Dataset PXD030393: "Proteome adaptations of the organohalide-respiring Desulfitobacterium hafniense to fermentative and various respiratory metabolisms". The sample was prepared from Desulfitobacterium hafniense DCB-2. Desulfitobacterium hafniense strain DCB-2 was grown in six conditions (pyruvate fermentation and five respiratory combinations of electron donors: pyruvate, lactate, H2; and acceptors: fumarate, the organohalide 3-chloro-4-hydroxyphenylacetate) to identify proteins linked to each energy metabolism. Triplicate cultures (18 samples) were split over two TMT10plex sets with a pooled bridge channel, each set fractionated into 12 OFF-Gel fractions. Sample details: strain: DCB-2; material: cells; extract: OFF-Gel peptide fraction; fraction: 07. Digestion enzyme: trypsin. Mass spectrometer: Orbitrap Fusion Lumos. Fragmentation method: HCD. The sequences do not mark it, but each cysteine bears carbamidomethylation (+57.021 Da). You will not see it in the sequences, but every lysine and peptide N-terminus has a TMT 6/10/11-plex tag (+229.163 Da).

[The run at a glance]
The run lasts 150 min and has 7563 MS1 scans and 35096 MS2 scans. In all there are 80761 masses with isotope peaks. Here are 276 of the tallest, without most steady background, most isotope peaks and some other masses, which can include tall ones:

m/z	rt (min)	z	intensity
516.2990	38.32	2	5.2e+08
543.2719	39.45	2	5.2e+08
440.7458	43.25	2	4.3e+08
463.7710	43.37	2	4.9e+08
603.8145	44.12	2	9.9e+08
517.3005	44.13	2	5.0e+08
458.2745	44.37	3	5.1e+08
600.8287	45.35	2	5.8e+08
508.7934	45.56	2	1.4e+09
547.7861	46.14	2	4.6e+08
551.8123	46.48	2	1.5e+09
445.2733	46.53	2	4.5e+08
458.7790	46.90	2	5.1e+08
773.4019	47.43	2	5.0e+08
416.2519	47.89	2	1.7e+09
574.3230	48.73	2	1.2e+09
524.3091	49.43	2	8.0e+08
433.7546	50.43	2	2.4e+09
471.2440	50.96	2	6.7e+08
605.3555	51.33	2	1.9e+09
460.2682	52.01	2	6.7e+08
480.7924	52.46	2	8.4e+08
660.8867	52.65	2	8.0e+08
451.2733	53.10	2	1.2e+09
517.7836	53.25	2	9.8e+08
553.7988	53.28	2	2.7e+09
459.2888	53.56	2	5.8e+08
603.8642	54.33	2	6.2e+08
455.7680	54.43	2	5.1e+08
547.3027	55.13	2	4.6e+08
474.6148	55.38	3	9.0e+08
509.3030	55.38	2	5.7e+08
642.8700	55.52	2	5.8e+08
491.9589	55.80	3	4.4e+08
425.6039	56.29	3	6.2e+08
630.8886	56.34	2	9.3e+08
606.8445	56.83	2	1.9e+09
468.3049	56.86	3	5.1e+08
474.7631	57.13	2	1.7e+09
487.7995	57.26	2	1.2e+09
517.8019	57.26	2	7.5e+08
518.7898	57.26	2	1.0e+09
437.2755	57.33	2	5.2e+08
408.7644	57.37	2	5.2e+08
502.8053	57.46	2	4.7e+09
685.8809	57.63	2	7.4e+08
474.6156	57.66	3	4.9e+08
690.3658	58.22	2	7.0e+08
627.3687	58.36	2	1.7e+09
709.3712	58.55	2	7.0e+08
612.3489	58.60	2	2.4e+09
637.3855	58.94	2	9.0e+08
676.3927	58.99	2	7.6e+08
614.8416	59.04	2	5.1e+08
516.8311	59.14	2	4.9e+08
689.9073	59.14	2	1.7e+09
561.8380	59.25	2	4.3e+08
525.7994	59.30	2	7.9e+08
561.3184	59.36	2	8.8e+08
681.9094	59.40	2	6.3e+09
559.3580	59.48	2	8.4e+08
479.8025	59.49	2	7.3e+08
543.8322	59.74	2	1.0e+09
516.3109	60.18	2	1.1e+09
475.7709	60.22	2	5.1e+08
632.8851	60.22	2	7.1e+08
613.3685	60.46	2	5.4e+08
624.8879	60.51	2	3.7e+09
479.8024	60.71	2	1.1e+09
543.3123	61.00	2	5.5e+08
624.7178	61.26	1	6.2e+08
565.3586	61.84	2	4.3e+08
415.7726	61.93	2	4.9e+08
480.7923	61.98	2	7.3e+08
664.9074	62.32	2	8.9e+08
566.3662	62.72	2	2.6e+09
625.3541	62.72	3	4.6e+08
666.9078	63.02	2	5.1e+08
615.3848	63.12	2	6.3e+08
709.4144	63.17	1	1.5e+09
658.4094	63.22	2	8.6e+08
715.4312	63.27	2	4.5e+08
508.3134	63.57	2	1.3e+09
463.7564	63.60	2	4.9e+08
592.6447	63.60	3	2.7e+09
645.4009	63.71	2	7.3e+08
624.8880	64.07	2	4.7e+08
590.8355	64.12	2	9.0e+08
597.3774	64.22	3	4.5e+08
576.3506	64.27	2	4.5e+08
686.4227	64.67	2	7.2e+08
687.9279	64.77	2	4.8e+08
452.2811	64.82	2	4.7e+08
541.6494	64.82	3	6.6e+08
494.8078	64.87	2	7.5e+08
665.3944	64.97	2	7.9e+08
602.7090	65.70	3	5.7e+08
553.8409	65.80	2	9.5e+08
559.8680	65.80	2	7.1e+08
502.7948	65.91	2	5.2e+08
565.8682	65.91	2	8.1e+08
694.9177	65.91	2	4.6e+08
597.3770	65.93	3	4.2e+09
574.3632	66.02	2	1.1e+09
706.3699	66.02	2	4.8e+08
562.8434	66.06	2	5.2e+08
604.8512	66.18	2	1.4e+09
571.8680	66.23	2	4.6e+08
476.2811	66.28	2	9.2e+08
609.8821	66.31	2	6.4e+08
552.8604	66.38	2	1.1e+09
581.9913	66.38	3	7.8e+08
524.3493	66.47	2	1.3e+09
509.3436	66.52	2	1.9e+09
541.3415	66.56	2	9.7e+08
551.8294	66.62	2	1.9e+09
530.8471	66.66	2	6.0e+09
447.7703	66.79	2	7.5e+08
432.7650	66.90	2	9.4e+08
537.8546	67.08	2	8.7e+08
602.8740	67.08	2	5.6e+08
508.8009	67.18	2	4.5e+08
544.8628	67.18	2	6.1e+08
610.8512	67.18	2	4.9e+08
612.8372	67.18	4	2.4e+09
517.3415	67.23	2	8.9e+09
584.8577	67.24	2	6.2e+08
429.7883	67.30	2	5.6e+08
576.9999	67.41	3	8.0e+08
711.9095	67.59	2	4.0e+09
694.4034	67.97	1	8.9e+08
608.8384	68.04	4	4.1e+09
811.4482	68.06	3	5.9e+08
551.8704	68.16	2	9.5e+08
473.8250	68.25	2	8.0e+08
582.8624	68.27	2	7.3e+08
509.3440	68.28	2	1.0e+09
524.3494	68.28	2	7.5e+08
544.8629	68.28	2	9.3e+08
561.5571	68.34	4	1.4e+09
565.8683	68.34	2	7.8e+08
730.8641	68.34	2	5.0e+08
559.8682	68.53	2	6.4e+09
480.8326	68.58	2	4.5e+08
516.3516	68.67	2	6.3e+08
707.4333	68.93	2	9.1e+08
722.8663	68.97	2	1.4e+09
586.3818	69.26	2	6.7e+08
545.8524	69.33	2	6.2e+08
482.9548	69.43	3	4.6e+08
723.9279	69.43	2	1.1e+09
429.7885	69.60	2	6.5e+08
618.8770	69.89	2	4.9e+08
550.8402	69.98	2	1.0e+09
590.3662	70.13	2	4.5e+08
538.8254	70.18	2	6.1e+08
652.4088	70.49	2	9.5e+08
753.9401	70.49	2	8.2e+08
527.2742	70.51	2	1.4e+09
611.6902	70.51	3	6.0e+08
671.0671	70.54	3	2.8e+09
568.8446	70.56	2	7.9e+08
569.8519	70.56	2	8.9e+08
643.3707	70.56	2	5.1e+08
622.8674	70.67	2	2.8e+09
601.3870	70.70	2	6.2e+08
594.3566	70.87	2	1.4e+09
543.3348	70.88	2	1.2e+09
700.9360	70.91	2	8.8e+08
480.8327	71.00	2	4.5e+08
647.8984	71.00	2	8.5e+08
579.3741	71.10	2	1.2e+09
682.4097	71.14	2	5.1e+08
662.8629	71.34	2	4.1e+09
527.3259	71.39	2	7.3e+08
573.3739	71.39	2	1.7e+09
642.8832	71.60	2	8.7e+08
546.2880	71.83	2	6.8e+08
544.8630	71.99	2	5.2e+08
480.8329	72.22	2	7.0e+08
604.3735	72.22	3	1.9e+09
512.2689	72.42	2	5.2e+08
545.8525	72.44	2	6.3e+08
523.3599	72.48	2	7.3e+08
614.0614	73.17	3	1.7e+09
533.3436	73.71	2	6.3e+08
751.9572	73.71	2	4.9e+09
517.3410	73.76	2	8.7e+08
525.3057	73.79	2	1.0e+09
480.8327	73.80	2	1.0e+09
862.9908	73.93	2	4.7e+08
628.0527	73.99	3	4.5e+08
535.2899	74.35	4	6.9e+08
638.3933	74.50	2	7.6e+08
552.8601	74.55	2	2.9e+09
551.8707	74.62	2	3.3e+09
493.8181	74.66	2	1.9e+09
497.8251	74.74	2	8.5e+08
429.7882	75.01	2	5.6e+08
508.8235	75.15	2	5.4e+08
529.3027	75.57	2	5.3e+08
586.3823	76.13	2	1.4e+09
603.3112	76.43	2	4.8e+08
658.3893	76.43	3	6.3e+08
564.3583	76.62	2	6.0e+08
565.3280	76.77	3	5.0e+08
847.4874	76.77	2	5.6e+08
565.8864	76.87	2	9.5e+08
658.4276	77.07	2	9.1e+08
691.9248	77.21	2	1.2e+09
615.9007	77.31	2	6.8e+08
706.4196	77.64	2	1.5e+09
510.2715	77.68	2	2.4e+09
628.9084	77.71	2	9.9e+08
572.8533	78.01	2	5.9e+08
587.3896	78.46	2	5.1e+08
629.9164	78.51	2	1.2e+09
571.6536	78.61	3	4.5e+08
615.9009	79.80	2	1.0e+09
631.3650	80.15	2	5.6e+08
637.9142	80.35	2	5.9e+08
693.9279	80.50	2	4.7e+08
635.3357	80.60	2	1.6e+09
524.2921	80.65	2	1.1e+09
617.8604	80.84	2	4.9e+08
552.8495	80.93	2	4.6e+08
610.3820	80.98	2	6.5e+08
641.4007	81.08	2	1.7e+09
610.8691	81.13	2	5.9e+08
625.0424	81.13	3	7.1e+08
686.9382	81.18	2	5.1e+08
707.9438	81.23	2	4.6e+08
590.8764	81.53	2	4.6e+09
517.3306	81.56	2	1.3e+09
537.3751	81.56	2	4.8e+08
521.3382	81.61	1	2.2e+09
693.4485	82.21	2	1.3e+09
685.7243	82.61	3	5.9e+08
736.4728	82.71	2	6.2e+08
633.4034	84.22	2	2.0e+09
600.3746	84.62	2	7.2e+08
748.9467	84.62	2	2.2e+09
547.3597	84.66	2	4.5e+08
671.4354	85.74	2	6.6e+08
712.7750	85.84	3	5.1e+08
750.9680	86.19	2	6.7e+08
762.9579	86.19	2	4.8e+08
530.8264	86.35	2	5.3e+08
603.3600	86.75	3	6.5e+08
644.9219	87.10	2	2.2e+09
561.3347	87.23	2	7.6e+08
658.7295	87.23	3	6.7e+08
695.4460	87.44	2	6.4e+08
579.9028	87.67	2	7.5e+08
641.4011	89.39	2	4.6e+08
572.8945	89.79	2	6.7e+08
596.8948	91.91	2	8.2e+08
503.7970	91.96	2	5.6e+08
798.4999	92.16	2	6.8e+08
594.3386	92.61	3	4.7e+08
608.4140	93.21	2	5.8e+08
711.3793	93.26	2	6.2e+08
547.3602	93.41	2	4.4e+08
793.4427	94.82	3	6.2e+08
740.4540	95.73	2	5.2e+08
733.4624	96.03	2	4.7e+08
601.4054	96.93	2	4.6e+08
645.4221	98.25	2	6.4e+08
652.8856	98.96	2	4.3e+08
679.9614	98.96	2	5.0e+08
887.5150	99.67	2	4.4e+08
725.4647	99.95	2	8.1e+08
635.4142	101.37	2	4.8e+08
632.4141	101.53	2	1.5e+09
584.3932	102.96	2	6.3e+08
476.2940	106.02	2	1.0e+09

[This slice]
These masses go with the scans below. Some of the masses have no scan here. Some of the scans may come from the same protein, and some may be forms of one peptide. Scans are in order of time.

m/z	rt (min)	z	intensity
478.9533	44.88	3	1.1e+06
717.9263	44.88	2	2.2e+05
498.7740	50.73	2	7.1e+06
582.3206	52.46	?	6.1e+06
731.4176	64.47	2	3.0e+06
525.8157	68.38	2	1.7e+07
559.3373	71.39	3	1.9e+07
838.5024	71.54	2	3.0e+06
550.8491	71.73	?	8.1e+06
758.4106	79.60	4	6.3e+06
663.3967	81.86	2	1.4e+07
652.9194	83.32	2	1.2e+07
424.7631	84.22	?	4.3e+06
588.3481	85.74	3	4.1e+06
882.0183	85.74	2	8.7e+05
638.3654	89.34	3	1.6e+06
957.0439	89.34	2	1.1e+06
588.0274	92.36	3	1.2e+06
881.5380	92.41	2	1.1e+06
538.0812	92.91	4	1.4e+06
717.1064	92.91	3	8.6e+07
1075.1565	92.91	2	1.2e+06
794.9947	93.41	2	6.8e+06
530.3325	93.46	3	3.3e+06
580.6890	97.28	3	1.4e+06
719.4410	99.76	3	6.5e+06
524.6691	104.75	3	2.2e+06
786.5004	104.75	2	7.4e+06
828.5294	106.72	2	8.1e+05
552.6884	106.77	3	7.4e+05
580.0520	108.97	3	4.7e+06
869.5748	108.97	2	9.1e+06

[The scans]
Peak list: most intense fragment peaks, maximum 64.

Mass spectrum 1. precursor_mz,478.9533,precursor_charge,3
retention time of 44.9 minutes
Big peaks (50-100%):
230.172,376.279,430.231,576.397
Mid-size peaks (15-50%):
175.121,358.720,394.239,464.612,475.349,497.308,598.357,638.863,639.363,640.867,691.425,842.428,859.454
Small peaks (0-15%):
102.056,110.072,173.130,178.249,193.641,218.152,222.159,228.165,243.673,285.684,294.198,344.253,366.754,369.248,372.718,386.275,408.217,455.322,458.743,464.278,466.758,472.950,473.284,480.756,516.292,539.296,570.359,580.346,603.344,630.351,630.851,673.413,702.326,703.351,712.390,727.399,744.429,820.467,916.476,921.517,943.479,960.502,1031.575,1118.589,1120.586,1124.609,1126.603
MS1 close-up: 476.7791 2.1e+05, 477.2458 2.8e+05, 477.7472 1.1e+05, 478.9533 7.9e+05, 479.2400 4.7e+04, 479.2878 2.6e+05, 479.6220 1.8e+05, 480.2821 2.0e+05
Peak annotations: {"376.279": "y1 +K", "475.349": "y2 +V", "576.397": "y3 +T", "691.425": "y4 +D", "820.467": "y5 +E", "921.517": "y6 +T", "386.275": "b1 +R", "193.641": "b1(2+)", "744.429": "b4 +QTE", "372.718": "b4(2+)", "859.454": "b5 +D", "430.231": "b5(2+)", "960.502": "b6 +T", "480.756": "b6(2+)", "673.413": "y4-H2O", "1031.575": "y7-H2O", "516.292": "y7-H2O(2+)", "497.308": "b2-NH3", "598.357": "b3-NH3", "727.399": "b4-NH3", "842.428": "b5-NH3", "943.479": "b6-NH3", "472.950": "p-H2O(3+)", "102.056": "E immonium", "230.172": "intact tag"}
Candidate: RQTEDTVK
Assignment confidence: almost certain
Not ruled out: none found

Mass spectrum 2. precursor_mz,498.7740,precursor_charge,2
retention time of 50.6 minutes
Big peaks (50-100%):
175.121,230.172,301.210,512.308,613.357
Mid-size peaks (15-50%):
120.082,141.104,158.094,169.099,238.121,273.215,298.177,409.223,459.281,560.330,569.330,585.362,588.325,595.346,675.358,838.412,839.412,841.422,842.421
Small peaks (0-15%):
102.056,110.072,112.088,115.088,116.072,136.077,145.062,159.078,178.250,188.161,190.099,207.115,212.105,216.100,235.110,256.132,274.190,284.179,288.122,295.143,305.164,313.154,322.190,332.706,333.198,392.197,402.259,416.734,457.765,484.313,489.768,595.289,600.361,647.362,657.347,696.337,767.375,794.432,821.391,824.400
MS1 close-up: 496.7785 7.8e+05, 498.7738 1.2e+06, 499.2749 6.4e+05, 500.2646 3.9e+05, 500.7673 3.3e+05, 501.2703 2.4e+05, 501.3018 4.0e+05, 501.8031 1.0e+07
Peak annotations: {"175.121": "y1 +R", "322.190": "y2 +F", "409.223": "y3 +S", "595.289": "y5 +GE", "696.337": "y6 +T", "301.210": "b1 +A", "402.259": "b2 +T", "459.281": "b3 +G", "588.325": "b4 +E", "675.358": "b5 +S", "158.094": "y1-NH3", "305.164": "y2-NH3", "392.197": "y3-NH3", "657.347": "b5-H2O", "273.215": "a1", "560.330": "a4", "647.362": "a5", "489.768": "p-H2O(2+)", "288.122": "int TGE", "102.056": "E immonium", "112.088": "R-NH3 immonium", "120.082": "F immonium", "230.172": "intact tag"}
Candidate: ATGESFR
Assignment confidence: almost certain
Not ruled out: none found

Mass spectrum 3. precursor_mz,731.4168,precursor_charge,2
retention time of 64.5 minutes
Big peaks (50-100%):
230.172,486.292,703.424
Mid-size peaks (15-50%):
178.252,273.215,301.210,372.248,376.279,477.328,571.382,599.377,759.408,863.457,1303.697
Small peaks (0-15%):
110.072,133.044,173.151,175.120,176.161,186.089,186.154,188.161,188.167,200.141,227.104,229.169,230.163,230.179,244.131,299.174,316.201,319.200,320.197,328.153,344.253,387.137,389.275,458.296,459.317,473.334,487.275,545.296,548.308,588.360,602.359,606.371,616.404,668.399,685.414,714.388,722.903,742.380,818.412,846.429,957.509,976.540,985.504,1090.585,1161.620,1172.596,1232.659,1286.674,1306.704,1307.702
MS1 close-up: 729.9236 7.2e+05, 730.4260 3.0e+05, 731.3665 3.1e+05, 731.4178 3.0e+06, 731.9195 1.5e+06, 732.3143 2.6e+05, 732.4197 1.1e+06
Peak annotations: {"376.279": "y1 +K", "477.328": "y2 +T", "606.371": "y3 +E", "703.424": "y4 +P", "863.457": "y5 +C", "976.540": "y6 +L", "1090.585": "y7 +N", "1161.620": "y8 +A", "301.210": "b1 +A", "372.248": "b2 +A", "486.292": "b3 +N", "599.377": "b4 +L", "759.408": "b5 +C", "985.504": "b7 +PE", "459.317": "y2-H2O", "588.360": "y3-H2O", "685.414": "y4-H2O", "846.429": "y5-NH3", "742.380": "b5-NH3", "273.215": "a1", "344.253": "a2", "458.296": "a3", "571.382": "a4", "957.509": "a7", "722.903": "p-NH3(2+)", "186.089": "int AN", "227.104": "int PE", "299.174": "int ANL", "328.153": "int PET", "387.137": "int CPE", "133.044": "C(cam) immonium", "230.172": "intact tag"}
Candidate: AANLCPETK
Assignment confidence: almost certain
Not ruled out: none found

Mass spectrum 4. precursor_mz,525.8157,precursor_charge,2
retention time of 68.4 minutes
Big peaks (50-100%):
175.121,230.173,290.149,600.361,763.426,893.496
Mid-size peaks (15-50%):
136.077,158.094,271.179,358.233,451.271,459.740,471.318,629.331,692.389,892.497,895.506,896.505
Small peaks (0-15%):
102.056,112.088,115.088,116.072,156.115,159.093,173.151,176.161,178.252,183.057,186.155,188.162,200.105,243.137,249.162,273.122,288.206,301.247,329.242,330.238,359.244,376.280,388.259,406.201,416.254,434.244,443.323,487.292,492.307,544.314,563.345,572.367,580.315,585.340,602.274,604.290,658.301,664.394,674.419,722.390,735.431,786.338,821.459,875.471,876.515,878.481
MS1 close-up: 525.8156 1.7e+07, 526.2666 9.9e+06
Peak annotations: {"175.121": "y1 +R", "288.206": "y2 +L", "359.244": "y3 +A", "722.390": "y6 +YAE", "329.242": "b1 +V", "492.307": "b2 +Y", "563.345": "b3 +A", "692.389": "b4 +E", "763.426": "b5 +A", "876.515": "b6 +L", "158.094": "y1-NH3", "271.179": "y2-NH3", "301.247": "a1", "664.394": "a4", "735.431": "a5", "102.056": "E immonium", "112.088": "R-NH3 immonium", "136.077": "Y immonium", "230.173": "intact tag"}
Candidate: VYAEALR
Assignment confidence: almost certain
Not ruled out: none found

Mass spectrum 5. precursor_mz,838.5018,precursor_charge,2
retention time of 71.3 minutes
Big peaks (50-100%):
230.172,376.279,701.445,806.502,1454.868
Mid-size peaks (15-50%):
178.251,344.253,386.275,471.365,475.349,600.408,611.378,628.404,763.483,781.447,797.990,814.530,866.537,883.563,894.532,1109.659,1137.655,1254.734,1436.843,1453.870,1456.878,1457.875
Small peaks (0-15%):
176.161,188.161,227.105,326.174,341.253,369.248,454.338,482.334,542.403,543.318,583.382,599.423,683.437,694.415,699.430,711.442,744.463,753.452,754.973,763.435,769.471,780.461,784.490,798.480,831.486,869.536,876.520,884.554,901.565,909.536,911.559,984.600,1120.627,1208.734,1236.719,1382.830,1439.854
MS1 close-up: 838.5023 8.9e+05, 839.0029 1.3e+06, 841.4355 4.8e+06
Peak annotations: {"376.279": "y1 +K", "475.349": "y2 +V", "701.445": "y4 +PE", "814.530": "y5 +I", "901.565": "y6 +S", "386.275": "b1 +R", "628.404": "b3 +IE", "683.437": "y4-H2O", "984.600": "y7-CH4SO", "482.334": "b2-NH3", "611.378": "b3-NH3", "711.442": "b4-CH4SO", "798.480": "b5-CH4SO", "911.559": "b6-CH4SO", "1137.655": "b8-CH4SO", "1236.719": "b9-CH4SO", "471.365": "a2", "600.408": "a3", "806.502": "p-CH4SO(2+)", "326.174": "int PEV", "230.172": "intact tag"}
Candidate: RIEM(+15.99)SIPEVK
Assignment confidence: almost certain
Not ruled out: none found

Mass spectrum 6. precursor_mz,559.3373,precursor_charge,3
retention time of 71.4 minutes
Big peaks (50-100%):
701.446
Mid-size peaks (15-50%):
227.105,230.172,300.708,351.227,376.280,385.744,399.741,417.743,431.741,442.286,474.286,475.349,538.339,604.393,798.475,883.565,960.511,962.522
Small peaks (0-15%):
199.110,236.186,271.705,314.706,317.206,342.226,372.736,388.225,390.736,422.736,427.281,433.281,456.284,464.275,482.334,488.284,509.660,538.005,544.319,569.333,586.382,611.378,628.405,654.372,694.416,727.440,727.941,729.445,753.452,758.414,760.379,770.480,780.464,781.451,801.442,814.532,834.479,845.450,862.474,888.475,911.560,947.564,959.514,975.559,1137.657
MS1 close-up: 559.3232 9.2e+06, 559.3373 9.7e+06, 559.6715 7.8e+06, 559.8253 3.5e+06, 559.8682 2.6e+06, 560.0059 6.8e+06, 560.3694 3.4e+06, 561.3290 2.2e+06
The same neutral mass as scan 5, in a different charge state and at about the same time. The peaks in common include that scan's b3, y1, y2, y4 and y5.
Peak annotations: {"376.280": "y1 +K", "475.349": "y2 +V", "604.393": "y3 +E", "701.446": "y4 +P", "351.227": "y4(2+)", "814.532": "y5 +I", "628.405": "b3 +RIE", "314.706": "b3(2+)", "388.225": "b4(2+) +M(+15.99)", "862.474": "b5 +S", "431.741": "b5(2+)", "975.559": "b6 +I", "488.284": "b6(2+)", "586.382": "y3-H2O", "342.226": "y4-H2O(2+)", "482.334": "b2-NH3", "611.378": "b3-NH3", "758.414": "b4-NH3", "798.475": "b5-CH4SO", "845.450": "b5-NH3", "422.736": "b5-H2O(2+)", "911.560": "b6-CH4SO", "1137.657": "b8-CH4SO", "834.479": "a5", "947.564": "a6", "538.005": "p-CH4SO(3+)", "230.172": "intact tag"}
Candidate: RIEM(+15.99)SIPEVK
Assignment confidence: almost certain
Not ruled out: none found

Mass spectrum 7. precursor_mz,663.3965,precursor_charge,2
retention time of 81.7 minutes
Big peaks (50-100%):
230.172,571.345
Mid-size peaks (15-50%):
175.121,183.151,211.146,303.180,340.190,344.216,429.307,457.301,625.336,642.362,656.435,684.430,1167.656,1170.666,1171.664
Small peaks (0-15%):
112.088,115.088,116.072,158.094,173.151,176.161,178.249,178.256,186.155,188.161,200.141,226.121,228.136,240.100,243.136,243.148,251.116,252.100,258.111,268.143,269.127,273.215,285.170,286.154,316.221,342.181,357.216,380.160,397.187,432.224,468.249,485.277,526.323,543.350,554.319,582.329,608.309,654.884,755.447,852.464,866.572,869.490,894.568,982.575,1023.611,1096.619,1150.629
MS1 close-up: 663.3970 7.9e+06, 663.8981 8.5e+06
Peak annotations: {"175.121": "y1 +R", "303.180": "y2 +Q", "432.224": "y3 +E", "642.362": "y5 +PL", "755.447": "y6 +I", "869.490": "y7 +N", "982.575": "y8 +L", "344.216": "b1 +N", "457.301": "b2 +L", "571.345": "b3 +N", "684.430": "b4 +I", "894.568": "b6 +PL", "1023.611": "b7 +E", "158.094": "y1-NH3", "285.170": "y2-H2O", "286.154": "y2-NH3", "625.336": "y5-NH3", "852.464": "y7-NH3", "554.319": "b3-NH3", "316.221": "a1", "429.307": "a2", "543.350": "a3", "656.435": "a4", "866.572": "a6", "654.884": "p-NH3(2+)", "183.151": "int IP-CO", "200.141": "int LN-CO", "211.146": "int IP", "228.136": "int LN", "240.100": "int EQ-H2O", "243.136": "int LE", "258.111": "int EQ", "340.190": "int PLE", "468.249": "int PLEQ", "112.088": "R-NH3 immonium", "230.172": "intact tag"}
Candidate: NLNIPLEQR
Assignment confidence: almost certain
Not ruled out: none found

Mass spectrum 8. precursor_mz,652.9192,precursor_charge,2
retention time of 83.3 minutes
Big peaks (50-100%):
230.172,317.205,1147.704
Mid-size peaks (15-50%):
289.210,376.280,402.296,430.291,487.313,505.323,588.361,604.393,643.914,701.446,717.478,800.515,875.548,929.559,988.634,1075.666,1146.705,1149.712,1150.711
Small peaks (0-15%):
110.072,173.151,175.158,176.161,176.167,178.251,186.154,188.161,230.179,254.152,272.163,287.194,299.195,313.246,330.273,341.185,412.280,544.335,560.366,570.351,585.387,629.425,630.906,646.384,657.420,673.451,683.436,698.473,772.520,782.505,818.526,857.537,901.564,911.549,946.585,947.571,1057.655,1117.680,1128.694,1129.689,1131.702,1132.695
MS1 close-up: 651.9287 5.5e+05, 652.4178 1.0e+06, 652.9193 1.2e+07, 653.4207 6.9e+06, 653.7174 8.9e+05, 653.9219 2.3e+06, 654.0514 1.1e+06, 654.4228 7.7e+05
Peak annotations: {"376.280": "y1 +K", "505.323": "y2 +E", "604.393": "y3 +V", "717.478": "y4 +L", "818.526": "y5 +T", "875.548": "y6 +G", "988.634": "y7 +L", "317.205": "b1 +S", "430.291": "b2 +L", "487.313": "b3 +G", "588.361": "b4 +T", "701.446": "b5 +L", "800.515": "b6 +V", "929.559": "b7 +E", "857.537": "y6-H2O", "412.280": "b2-H2O", "570.351": "b4-H2O", "683.436": "b5-H2O", "782.505": "b6-H2O", "911.549": "b7-H2O", "289.210": "a1", "402.296": "a2", "560.366": "a4", "673.451": "a5", "772.520": "a6", "901.564": "a7", "643.914": "p-H2O(2+)", "254.152": "int LGT-H2O", "272.163": "int LGT", "230.172": "intact tag"}
Candidate: SLGTLVEK
Assignment confidence: almost certain
Not ruled out: none found

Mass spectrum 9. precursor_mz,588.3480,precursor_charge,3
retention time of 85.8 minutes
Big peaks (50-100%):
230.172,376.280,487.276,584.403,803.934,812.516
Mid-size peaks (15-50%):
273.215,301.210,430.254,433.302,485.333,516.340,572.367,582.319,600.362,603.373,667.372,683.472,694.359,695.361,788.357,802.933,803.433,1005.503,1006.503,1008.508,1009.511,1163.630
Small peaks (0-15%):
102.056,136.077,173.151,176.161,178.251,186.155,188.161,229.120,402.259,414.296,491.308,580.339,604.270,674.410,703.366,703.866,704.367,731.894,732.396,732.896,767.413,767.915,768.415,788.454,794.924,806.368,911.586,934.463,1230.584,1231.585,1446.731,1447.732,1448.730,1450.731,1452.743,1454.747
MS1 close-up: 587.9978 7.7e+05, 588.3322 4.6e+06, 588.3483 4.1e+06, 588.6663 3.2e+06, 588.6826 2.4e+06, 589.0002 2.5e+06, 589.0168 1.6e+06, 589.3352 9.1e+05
Peak annotations: {"376.280": "y1 +K", "433.302": "y2 +G", "580.339": "y3 +M(+15.99)", "667.372": "y4 +S", "301.210": "b1 +A", "414.296": "b2 +L", "485.333": "b3 +A", "584.403": "b4 +V", "683.472": "b5 +V", "812.516": "b6 +E", "911.586": "b7 +V", "516.340": "y3-CH4SO", "603.373": "y4-CH4SO", "674.410": "y5-CH4SO", "788.454": "y6-CH4SO", "273.215": "a1", "102.056": "E immonium", "230.172": "intact tag"}
Candidate: ALAVVEVNASM(+15.99)GK
Assignment confidence: almost certain
Not ruled out: none found

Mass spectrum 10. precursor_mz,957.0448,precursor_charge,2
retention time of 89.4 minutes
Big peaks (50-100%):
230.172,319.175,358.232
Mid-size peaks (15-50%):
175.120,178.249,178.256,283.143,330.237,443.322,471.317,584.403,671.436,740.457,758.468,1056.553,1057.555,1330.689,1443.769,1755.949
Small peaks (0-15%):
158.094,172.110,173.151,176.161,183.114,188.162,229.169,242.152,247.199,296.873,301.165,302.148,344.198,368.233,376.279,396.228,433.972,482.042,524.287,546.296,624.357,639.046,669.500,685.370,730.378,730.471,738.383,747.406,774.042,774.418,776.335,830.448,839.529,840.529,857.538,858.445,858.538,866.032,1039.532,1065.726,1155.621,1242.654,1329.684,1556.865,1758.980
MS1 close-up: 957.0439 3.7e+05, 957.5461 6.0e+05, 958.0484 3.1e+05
Peak annotations: {"175.120": "y1 +R", "319.175": "y3 +GS", "774.418": "y7", "1056.553": "y10 +PGQ", "1155.621": "y11 +V", "1242.654": "y12 +S", "1329.684": "y13 +S", "358.232": "b1 +Q", "471.317": "b2 +L", "584.403": "b3 +L", "671.436": "b4 +S", "758.468": "b5 +S", "857.538": "b6 +V", "158.094": "y1-NH3", "301.165": "y3-H2O", "302.148": "y3-NH3", "1039.532": "y10-NH3", "740.457": "b5-H2O", "839.529": "b6-H2O", "330.237": "a1", "443.322": "a2", "730.471": "a5", "242.152": "int QI", "283.143": "int PGQ", "396.228": "int PGQI", "524.287": "int PGQIQ", "230.172": "intact tag", "858.538": "b6 isotope", "1330.689": "y13 isotope"}
Candidate: QLLSSVPGQIQVDGSR
Assignment confidence: almost certain
Not ruled out: none found

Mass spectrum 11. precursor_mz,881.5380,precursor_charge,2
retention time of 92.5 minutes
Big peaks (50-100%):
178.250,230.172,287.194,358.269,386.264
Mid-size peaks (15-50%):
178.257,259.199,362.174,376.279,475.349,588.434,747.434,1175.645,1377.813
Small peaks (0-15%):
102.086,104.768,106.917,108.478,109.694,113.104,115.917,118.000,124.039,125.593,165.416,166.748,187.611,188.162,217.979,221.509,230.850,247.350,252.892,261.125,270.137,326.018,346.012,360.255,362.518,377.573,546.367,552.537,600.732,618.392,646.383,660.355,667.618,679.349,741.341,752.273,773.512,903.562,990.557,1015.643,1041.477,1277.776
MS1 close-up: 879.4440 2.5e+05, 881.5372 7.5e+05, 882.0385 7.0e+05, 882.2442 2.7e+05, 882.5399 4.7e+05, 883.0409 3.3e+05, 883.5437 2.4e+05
Peak annotations: {"376.279": "y1 +K", "475.349": "y2 +V", "588.434": "y3 +I", "773.512": "y5 +GQ", "1015.643": "y7 +LE", "287.194": "b1 +G", "386.264": "b2 +V", "646.383": "b4 +PY", "747.434": "b5 +T", "259.199": "a1", "358.269": "a2", "618.392": "a4", "362.174": "int PYT", "230.172": "intact tag"}
Candidate: GVPYTLEGQIVK
Assignment confidence: almost certain
Not ruled out: none found

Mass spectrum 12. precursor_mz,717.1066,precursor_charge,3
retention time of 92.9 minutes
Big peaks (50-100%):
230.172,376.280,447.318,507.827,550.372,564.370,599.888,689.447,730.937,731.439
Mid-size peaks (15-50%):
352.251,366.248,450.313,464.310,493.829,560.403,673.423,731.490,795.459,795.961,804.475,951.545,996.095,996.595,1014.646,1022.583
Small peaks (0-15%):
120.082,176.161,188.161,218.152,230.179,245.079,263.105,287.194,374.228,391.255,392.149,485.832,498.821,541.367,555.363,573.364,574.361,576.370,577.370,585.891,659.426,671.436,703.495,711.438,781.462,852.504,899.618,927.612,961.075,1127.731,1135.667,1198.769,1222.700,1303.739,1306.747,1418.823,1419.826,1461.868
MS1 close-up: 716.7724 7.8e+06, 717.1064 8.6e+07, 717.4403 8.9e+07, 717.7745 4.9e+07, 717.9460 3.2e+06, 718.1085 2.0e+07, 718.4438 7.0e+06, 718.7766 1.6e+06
Peak annotations: {"376.280": "y1 +K", "447.318": "y2 +A", "560.403": "y3 +I", "689.447": "y4 +E", "804.475": "y5 +D", "951.545": "y6 +F", "1022.583": "y7 +A", "1135.667": "y8 +L", "1222.700": "y9 +S", "1418.823": "y11 +PV", "287.194": "b1 +G", "374.228": "b2 +S", "731.490": "b3 +K", "366.248": "b3(2+)", "927.612": "b5 +PV", "464.310": "b5(2+)", "1014.646": "b6 +S", "507.827": "b6(2+)", "1127.731": "b7 +L", "564.370": "b7(2+)", "1198.769": "b8 +A", "599.888": "b8(2+)", "673.423": "b9(2+) +F", "730.937": "b10(2+) +D", "795.459": "b11(2+) +E", "671.436": "y4-H2O", "498.821": "b6-H2O(2+)", "555.363": "b7-H2O(2+)", "703.495": "a3", "899.618": "a5", "711.438": "p-NH3(3+)", "245.079": "int DE", "263.105": "int FD", "392.149": "int FDE", "120.082": "F immonium", "230.172": "intact tag", "731.439": "b10(2+) isotope", "795.961": "b11(2+) isotope", "1419.826": "y11 isotope"}
Candidate: GSKPVSLAFDEIAK
Assignment confidence: almost certain
Not ruled out: none found

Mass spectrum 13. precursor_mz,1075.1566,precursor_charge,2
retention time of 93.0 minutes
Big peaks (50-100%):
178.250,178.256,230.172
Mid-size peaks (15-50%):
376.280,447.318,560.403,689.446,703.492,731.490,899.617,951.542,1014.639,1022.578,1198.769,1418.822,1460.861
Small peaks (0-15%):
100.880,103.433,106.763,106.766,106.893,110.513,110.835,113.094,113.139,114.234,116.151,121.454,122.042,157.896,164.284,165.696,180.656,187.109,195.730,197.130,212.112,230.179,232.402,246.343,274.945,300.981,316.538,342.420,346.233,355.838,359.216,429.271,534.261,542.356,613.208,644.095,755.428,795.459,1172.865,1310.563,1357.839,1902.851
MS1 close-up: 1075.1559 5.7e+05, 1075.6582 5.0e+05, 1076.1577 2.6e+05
The same neutral mass as scan 12, in a different charge state and at about the same time. Recurring here: that scan's b11(2+), y1, y2, y3, y4, y6, y7 and y11.
Peak annotations: {"376.280": "y1 +K", "447.318": "y2 +A", "560.403": "y3 +I", "689.446": "y4 +E", "951.542": "y6 +FD", "1022.578": "y7 +A", "1418.822": "y11", "731.490": "b3 +GSK", "1014.639": "b6 +PVS", "1198.769": "b8 +LA", "1460.861": "b10 +FD", "795.459": "b11(2+) +E", "346.233": "a2", "703.492": "a3", "542.356": "int SKP", "230.172": "intact tag"}
Candidate: GSKPVSLAFDEIAK
Assignment confidence: almost certain
Not ruled out: none found

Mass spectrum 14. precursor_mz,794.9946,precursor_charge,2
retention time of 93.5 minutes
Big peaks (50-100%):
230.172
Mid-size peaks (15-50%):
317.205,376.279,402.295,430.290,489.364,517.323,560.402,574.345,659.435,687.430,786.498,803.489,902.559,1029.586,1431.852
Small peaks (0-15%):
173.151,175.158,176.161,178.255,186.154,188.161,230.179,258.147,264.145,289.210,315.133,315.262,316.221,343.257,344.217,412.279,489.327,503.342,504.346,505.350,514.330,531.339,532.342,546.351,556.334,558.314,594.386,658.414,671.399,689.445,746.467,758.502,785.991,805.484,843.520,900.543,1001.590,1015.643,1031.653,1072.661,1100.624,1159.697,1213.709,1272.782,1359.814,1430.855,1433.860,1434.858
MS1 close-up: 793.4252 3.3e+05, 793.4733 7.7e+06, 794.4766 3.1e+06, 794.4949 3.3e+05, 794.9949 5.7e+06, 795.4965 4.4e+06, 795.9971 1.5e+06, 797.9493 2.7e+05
Peak annotations: {"376.279": "y1 +K", "489.364": "y2 +L", "560.402": "y3 +A", "689.445": "y4 +E", "746.467": "y5 +G", "803.489": "y6 +G", "902.559": "y7 +V", "1015.643": "y8 +L", "1072.661": "y9 +G", "1159.697": "y10 +S", "1272.782": "y11 +L", "317.205": "b1 +S", "430.290": "b2 +L", "517.323": "b3 +S", "574.345": "b4 +G", "687.430": "b5 +L", "786.498": "b6 +V", "843.520": "b7 +G", "900.543": "b8 +G", "1029.586": "b9 +E", "1100.624": "b10 +A", "1213.709": "b11 +L", "412.279": "b2-H2O", "556.334": "b4-H2O", "289.210": "a1", "402.295": "a2", "489.327": "a3", "546.351": "a4", "659.435": "a5", "758.502": "a6", "1001.590": "a9", "785.991": "p-H2O(2+)", "258.147": "int LSG", "315.133": "int GGEA", "230.172": "intact tag"}
Candidate: SLSGLVGGEALK
Assignment confidence: almost certain
Not ruled out: none found

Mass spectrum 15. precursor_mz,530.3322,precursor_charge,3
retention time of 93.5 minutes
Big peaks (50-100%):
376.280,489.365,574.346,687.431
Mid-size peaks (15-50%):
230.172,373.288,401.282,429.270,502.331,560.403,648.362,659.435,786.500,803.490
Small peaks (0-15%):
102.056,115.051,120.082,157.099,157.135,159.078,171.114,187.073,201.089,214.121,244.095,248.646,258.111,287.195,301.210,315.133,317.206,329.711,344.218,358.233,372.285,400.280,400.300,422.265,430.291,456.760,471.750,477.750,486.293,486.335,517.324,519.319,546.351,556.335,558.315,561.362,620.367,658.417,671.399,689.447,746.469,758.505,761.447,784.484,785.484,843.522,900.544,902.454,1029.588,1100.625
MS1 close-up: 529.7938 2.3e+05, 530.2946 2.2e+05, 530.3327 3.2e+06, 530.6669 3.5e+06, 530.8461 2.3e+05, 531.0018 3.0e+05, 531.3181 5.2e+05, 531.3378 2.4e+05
The same neutral mass as scan 14, at another charge and at about the same time. Recurring here: that scan's b9, b10, y1, y2, y3, y4, y5 and y6.
Peak annotations: {"376.280": "y1 +K", "489.365": "y2 +L", "560.403": "y3 +A", "689.447": "y4 +E", "746.469": "y5 +G", "803.490": "y6 +G", "317.206": "b1 +S", "430.291": "b2 +L", "517.324": "b3 +S", "574.346": "b4 +G", "687.431": "b5 +L", "786.500": "b6 +V", "843.522": "b7 +G", "900.544": "b8 +G", "1029.588": "b9 +E", "1100.625": "b10 +A", "785.484": "y6-H2O", "556.335": "b4-H2O", "546.351": "a4", "659.435": "a5", "758.505": "a6", "115.051": "int GG", "157.099": "int VG", "159.078": "int GE-CO", "171.114": "int GL", "187.073": "int GE", "201.089": "int EA", "214.121": "int VGG", "244.095": "int GGE", "258.111": "int GEA", "315.133": "int GGEA", "102.056": "E immonium", "230.172": "intact tag"}
Candidate: SLSGLVGGEALK
Assignment confidence: almost certain
Not ruled out: none found

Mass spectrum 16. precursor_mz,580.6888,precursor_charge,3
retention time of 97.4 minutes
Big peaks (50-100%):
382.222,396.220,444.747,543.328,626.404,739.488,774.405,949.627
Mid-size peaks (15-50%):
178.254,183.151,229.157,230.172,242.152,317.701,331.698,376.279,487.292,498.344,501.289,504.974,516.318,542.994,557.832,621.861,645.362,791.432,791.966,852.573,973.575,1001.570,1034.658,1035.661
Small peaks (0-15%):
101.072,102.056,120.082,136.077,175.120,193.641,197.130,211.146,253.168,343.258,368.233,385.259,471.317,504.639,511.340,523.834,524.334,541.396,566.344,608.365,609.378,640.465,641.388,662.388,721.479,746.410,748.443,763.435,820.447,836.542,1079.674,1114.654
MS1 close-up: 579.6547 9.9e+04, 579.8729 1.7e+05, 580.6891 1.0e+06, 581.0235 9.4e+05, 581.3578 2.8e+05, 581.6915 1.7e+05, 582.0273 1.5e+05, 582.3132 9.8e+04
Peak annotations: {"229.157": "y2 +PL", "385.259": "y3 +R", "498.344": "y4 +I", "626.404": "y5 +Q", "739.488": "y6 +L", "852.573": "y7 +I", "949.627": "y8 +P", "193.641": "b1(2+) +R", "662.388": "b3 +FE", "331.698": "b3(2+)", "791.432": "b4 +E", "396.220": "b4(2+)", "444.747": "b5(2+) +P", "1001.570": "b6 +I", "501.289": "b6(2+)", "1114.654": "b7 +L", "557.832": "b7(2+)", "621.861": "b8(2+) +Q", "211.146": "y2-H2O", "368.233": "y3-NH3", "609.378": "y5-NH3", "516.318": "b2-NH3", "645.362": "b3-NH3", "774.405": "b4-NH3", "763.435": "a4", "973.575": "a6", "242.152": "int LQ", "511.340": "int LQIR", "721.479": "int PILQIR", "101.072": "Q immonium", "102.056": "E immonium", "120.082": "F immonium", "230.172": "intact tag"}
Candidate: RFEEPILQIRPL
Assignment confidence: almost certain
Not ruled out: none found

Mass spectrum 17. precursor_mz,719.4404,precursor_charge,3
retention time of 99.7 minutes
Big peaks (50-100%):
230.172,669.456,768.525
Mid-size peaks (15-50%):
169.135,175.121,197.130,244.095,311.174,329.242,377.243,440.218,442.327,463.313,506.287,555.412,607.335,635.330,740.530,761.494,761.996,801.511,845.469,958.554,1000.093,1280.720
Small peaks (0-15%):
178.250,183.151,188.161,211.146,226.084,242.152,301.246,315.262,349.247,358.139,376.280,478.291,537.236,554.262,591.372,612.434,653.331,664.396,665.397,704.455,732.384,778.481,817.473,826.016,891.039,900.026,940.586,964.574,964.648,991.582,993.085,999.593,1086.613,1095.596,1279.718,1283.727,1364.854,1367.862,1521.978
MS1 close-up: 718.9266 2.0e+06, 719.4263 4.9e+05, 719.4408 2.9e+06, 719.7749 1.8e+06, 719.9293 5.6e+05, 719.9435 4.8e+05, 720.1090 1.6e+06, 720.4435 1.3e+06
Peak annotations: {"376.280": "y1 +K", "463.313": "y2 +S", "591.372": "y3 +Q", "704.455": "y4 +L", "801.511": "y5 +P", "1521.978": "y11", "761.494": "y11(2+)", "826.016": "y12(2+) +E", "377.243": "b1 +F", "506.287": "b2 +E", "635.330": "b3 +E", "732.384": "b4 +P", "845.469": "b5 +I", "958.554": "b6 +L", "1086.613": "b7 +Q", "940.586": "y6-NH3", "349.247": "a1", "478.291": "a2", "607.335": "a3", "817.473": "a5", "230.172": "intact tag", "761.996": "y11(2+) isotope"}
Candidate: FEEPILQIRPLQSK
Assignment confidence: almost certain
Not ruled out: none found

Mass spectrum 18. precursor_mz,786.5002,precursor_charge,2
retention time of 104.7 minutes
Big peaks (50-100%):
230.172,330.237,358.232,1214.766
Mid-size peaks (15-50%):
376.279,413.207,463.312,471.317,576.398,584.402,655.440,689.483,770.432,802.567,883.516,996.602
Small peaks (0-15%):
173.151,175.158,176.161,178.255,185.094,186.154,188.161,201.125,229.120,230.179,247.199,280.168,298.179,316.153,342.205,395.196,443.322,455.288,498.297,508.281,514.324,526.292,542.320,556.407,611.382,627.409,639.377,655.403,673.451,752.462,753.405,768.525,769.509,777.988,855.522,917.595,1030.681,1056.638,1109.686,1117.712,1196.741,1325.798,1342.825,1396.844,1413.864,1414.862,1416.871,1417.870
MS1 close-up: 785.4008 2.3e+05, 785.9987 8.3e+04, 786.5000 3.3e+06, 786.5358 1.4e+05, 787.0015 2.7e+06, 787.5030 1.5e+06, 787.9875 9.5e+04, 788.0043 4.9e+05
Peak annotations: {"376.279": "y1 +K", "463.312": "y2 +S", "576.398": "y3 +L", "689.483": "y4 +L", "802.567": "y5 +I", "917.595": "y6 +D", "1030.681": "y7 +L", "1117.712": "y8 +S", "1214.766": "y9 +P", "358.232": "b1 +Q", "455.288": "b2 +P", "542.320": "b3 +S", "655.403": "b4 +L", "770.432": "b5 +D", "883.516": "b6 +I", "996.602": "b7 +L", "1109.686": "b8 +L", "753.405": "b5-NH3", "330.237": "a1", "514.324": "a3", "627.409": "a4", "855.522": "a6", "777.988": "p-NH3(2+)", "185.094": "int PS", "201.125": "int SL", "229.120": "int LD", "280.168": "int PSL-H2O", "298.179": "int PSL", "316.153": "int SLD", "342.205": "int LDI", "413.207": "int PSLD", "526.292": "int PSLDI", "639.377": "int PSLDIL", "230.172": "intact tag"}
Candidate: QPSLDILLSK
Assignment confidence: almost certain
Not ruled out: none found

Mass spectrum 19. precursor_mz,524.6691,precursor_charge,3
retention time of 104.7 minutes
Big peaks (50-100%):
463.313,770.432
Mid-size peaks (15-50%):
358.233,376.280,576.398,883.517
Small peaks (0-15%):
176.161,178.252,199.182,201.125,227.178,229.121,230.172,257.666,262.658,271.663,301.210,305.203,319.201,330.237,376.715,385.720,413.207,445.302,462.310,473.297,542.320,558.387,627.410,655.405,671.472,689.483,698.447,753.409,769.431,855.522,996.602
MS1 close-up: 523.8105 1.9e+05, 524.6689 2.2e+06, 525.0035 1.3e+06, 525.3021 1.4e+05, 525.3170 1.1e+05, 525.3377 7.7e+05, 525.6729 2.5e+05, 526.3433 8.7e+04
The same neutral mass as scan 18, in a different charge state and at about the same time. Recurring here: that scan's b4, b5, b6, b7, y1, y2, y3 and y4.
Peak annotations: {"376.280": "y1 +K", "463.313": "y2 +S", "576.398": "y3 +L", "689.483": "y4 +L", "358.233": "b1 +Q", "542.320": "b3 +PS", "655.405": "b4 +L", "770.432": "b5 +D", "883.517": "b6 +I", "996.602": "b7 +L", "445.302": "y2-H2O", "558.387": "y3-H2O", "671.472": "y4-H2O", "753.409": "b5-NH3", "330.237": "a1", "627.410": "a4", "855.522": "a6", "199.182": "int IL-CO", "201.125": "int SL", "227.178": "int IL", "229.121": "int LD", "413.207": "int PSLD", "230.172": "intact tag"}
Candidate: QPSLDILLSK
Assignment confidence: almost certain
Not ruled out: none found

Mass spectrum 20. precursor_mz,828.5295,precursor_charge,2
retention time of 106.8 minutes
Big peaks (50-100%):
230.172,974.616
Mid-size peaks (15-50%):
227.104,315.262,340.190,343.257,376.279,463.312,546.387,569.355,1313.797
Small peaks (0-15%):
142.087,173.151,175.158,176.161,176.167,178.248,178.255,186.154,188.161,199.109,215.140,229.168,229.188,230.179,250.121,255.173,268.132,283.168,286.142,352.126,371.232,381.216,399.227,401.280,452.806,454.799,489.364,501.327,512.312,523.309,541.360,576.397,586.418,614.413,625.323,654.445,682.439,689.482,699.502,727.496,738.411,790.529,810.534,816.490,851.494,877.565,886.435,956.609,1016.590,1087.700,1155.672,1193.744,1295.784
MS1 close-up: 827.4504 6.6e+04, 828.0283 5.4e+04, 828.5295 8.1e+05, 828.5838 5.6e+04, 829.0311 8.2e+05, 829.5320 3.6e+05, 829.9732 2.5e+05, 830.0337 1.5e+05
Peak annotations: {"376.279": "y1 +K", "463.312": "y2 +S", "576.397": "y3 +I", "689.482": "y4 +L", "790.529": "y5 +T", "877.565": "y6 +S", "974.616": "y7 +P", "1087.700": "y8 +I", "1313.797": "y10 +PE", "343.257": "b1 +I", "569.355": "b3 +PE", "682.439": "b4 +I", "1193.744": "b9", "956.609": "y7-H2O", "1295.784": "y10-H2O", "315.262": "a1", "541.360": "a3", "654.445": "a4", "199.109": "int PE-CO", "215.140": "int TL", "227.104": "int PE", "268.132": "int PST-H2O", "286.142": "int PST", "340.190": "int PEI", "399.227": "int IPST", "512.312": "int PSTLI", "625.323": "int PEIPST", "230.172": "intact tag"}
Candidate: IPEIPSTLISK
Assignment confidence: almost certain
Not ruled out: none found

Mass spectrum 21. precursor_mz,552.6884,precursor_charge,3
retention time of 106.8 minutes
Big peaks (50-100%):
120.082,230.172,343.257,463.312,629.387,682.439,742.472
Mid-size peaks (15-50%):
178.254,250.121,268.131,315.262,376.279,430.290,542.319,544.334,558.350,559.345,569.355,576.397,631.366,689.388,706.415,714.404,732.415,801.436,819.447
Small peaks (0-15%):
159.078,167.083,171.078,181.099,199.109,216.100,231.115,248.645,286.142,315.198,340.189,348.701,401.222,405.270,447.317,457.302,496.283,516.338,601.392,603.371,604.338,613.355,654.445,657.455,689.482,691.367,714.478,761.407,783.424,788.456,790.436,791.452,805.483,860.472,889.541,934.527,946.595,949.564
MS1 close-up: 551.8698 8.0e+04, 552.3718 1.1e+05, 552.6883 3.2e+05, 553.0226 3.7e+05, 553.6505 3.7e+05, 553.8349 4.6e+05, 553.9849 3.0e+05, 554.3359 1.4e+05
The same neutral mass as scan 20, at another charge and at about the same time. The peaks in common include scan 20's b1, b3, b4, y1, y2, y3 and y4.
Peak annotations: {"376.279": "y1 +K", "463.312": "y2 +S", "576.397": "y3 +I", "689.482": "y4 +L", "343.257": "b1 +I", "569.355": "b3 +PE", "682.439": "b4 +I", "949.564": "b7-H2O", "315.262": "a1", "654.445": "a4", "268.131": "int PST-H2O", "286.142": "int PST", "340.189": "int PEI", "230.172": "intact tag"}
Candidate: IPEIPSTLISK
Assignment confidence: almost certain
Not ruled out: none found

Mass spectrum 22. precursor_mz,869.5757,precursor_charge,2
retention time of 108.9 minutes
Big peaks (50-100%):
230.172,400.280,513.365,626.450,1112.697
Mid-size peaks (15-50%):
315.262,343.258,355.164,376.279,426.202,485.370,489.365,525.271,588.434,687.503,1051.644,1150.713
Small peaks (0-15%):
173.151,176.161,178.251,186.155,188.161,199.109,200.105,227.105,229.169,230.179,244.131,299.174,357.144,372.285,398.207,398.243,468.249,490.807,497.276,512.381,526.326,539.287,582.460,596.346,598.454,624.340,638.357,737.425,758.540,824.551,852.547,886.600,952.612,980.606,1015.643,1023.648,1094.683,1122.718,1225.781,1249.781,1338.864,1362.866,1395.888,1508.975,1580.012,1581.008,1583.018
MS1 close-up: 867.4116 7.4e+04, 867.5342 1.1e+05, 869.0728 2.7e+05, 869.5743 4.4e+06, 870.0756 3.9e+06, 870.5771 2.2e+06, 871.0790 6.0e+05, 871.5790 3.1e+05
Peak annotations: {"376.279": "y1 +K", "489.365": "y2 +I", "588.434": "y3 +V", "687.503": "y4 +V", "758.540": "y5 +A", "886.600": "y6 +Q", "1015.643": "y7 +E", "1112.697": "y8 +P", "1225.781": "y9 +L", "1338.864": "y10 +I", "1395.888": "y11 +G", "343.258": "b1 +L", "400.280": "b2 +G", "513.365": "b3 +I", "626.450": "b4 +L", "852.547": "b6 +PE", "980.606": "b7 +Q", "1051.644": "b8 +A", "1150.713": "b9 +V", "1249.781": "b10 +V", "1362.866": "b11 +I", "1094.683": "y8-H2O", "315.262": "a1", "372.285": "a2", "485.370": "a3", "598.454": "a4", "824.551": "a6", "952.612": "a7", "1023.648": "a8", "1122.718": "a9", "199.109": "int PE-CO", "200.105": "int QA", "227.105": "int PE", "299.174": "int QAV", "355.164": "int PEQ", "398.243": "int QAVV", "426.202": "int PEQA", "468.249": "int LPEQ", "525.271": "int PEQAV", "624.340": "int PEQAVV", "230.172": "intact tag"}
Candidate: LGILPEQAVVIK
Assignment confidence: almost certain
Not ruled out: none found

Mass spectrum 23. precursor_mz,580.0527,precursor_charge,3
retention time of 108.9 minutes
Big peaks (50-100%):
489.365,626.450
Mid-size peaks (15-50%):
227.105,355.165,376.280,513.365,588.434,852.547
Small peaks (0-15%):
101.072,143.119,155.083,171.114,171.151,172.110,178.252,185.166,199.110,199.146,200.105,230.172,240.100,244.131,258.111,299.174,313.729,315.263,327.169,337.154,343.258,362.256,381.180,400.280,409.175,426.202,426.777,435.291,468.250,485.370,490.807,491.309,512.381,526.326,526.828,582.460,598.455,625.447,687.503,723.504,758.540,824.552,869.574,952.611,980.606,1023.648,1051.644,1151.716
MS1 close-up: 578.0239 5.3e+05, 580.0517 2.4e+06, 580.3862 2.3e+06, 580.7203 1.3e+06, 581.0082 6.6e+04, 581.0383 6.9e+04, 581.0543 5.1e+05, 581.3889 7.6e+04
Same neutral mass as scan 22, in a different charge state and at about the same time. Recurring here: that scan's b6, b7, b8, y1, y2, y3, y4 and y5.
Peak annotations: {"376.280": "y1 +K", "489.365": "y2 +I", "588.434": "y3 +V", "687.503": "y4 +V", "758.540": "y5 +A", "343.258": "b1 +L", "400.280": "b2 +G", "513.365": "b3 +I", "626.450": "b4 +L", "723.504": "b5 +P", "852.547": "b6 +E", "980.606": "b7 +Q", "1051.644": "b8 +A", "869.574": "y6-NH3", "435.291": "y6-NH3(2+)", "315.263": "a1", "485.370": "a3", "598.455": "a4", "824.552": "a6", "952.611": "a7", "1023.648": "a8", "143.119": "int GI-CO", "171.114": "int GI", "171.151": "int VV-CO", "172.110": "int QA-CO", "199.110": "int PE-CO", "199.146": "int VV", "200.105": "int QA", "227.105": "int PE", "240.100": "int EQ-H2O", "258.111": "int EQ", "299.174": "int QAV", "337.154": "int PEQ-H2O", "355.165": "int PEQ", "426.202": "int PEQA", "468.250": "int LPEQ", "101.072": "Q immonium", "230.172": "intact tag"}
Candidate: LGILPEQAVVIK
Assignment confidence: almost certain
Not ruled out: none found

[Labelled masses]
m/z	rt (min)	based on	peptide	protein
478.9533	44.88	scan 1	RQTEDTVK	YcdC (B8FQG2)
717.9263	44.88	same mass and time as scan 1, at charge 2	RQTEDTVK	YcdC (B8FQG2)
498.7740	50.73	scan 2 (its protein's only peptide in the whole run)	ATGESFR	Bifunctional deaminase-reductase domain protein (B8FSZ4) (rests on one peptide)
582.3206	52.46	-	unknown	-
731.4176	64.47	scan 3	AANLCPETK	YcdC (B8FQG2)
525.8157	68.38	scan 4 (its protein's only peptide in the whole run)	VYAEALR	histidine kinase (B8FUP6) (rests on one peptide)
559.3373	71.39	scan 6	RIEM(+15.99)SIPEVK	CheC, inhibitor of MCP methylation (B8FTP7)
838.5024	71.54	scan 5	RIEM(+15.99)SIPEVK	CheC, inhibitor of MCP methylation (B8FTP7)
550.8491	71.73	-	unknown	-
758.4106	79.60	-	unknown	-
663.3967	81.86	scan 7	NLNIPLEQR	Uncharacterized protein (B8FZZ3)
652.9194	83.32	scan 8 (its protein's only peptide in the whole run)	SLGTLVEK	scpB (rests on one peptide)
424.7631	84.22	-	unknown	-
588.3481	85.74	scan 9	ALAVVEVNASM(+15.99)GK	L-serine dehydratase (B8FS63)
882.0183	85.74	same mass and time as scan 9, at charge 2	ALAVVEVNASM(+15.99)GK	L-serine dehydratase (B8FS63)
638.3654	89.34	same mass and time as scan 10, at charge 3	QLLSSVPGQIQVDGSR	Uncharacterized protein (B8FZZ3)
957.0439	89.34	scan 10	QLLSSVPGQIQVDGSR	Uncharacterized protein (B8FZZ3)
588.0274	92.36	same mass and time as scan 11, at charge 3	GVPYTLEGQIVK	Deoxyguanosinetriphosphate triphosphohydrolase (B8FTY4)
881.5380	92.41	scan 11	GVPYTLEGQIVK	Deoxyguanosinetriphosphate triphosphohydrolase (B8FTY4)
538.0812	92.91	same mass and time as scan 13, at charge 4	GSKPVSLAFDEIAK	rpoZ
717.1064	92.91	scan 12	GSKPVSLAFDEIAK	rpoZ
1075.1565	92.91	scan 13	GSKPVSLAFDEIAK	rpoZ
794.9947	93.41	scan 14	SLSGLVGGEALK	L-serine dehydratase (B8FS63)
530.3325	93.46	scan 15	SLSGLVGGEALK	L-serine dehydratase (B8FS63)
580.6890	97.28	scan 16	RFEEPILQIRPL	Molybdopterin molybdenumtransferase (B8FWH4)
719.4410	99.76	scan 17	FEEPILQIRPLQSK	Molybdopterin molybdenumtransferase (B8FWH4)
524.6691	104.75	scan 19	QPSLDILLSK	rpoZ
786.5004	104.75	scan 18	QPSLDILLSK	rpoZ
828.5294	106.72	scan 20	IPEIPSTLISK	YcdC (B8FQG2)
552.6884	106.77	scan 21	IPEIPSTLISK	YcdC (B8FQG2)
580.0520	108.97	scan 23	LGILPEQAVVIK	Phosphoglucomutase (B8FXC0)
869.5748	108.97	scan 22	LGILPEQAVVIK	Phosphoglucomutase (B8FXC0)

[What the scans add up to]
- Scans 1, 3, 20 and 21: 3 peptides of YcdC (Dhaf_1808, B8FQG2). These scans cover residues 154-164, 211-219 and 295-302 of its 490 residues.
- Scans 7 and 10: 2 peptides of Uncharacterized protein (Dhaf_3031, B8FZZ3). These scans cover residues 36-51 and 75-83 of its 208 residues.
- Scans 9, 14 and 15: 2 peptides of L-serine dehydratase (Dhaf_3835, B8FS63). These scans cover residues 62-73 and 96-108 of its 287 residues.
- Scans 12, 13, 18 and 19: 2 peptides of DNA-directed RNA polymerase subunit omega (rpoZ, B8FSC1). These scans cover residues 3-12 and 42-55 of its 68 residues.
- Scans 16 and 17: 2 peptides of Molybdopterin molybdenumtransferase (Dhaf_2761, B8FWH4). These scans cover residues 158-172 of its 340 residues.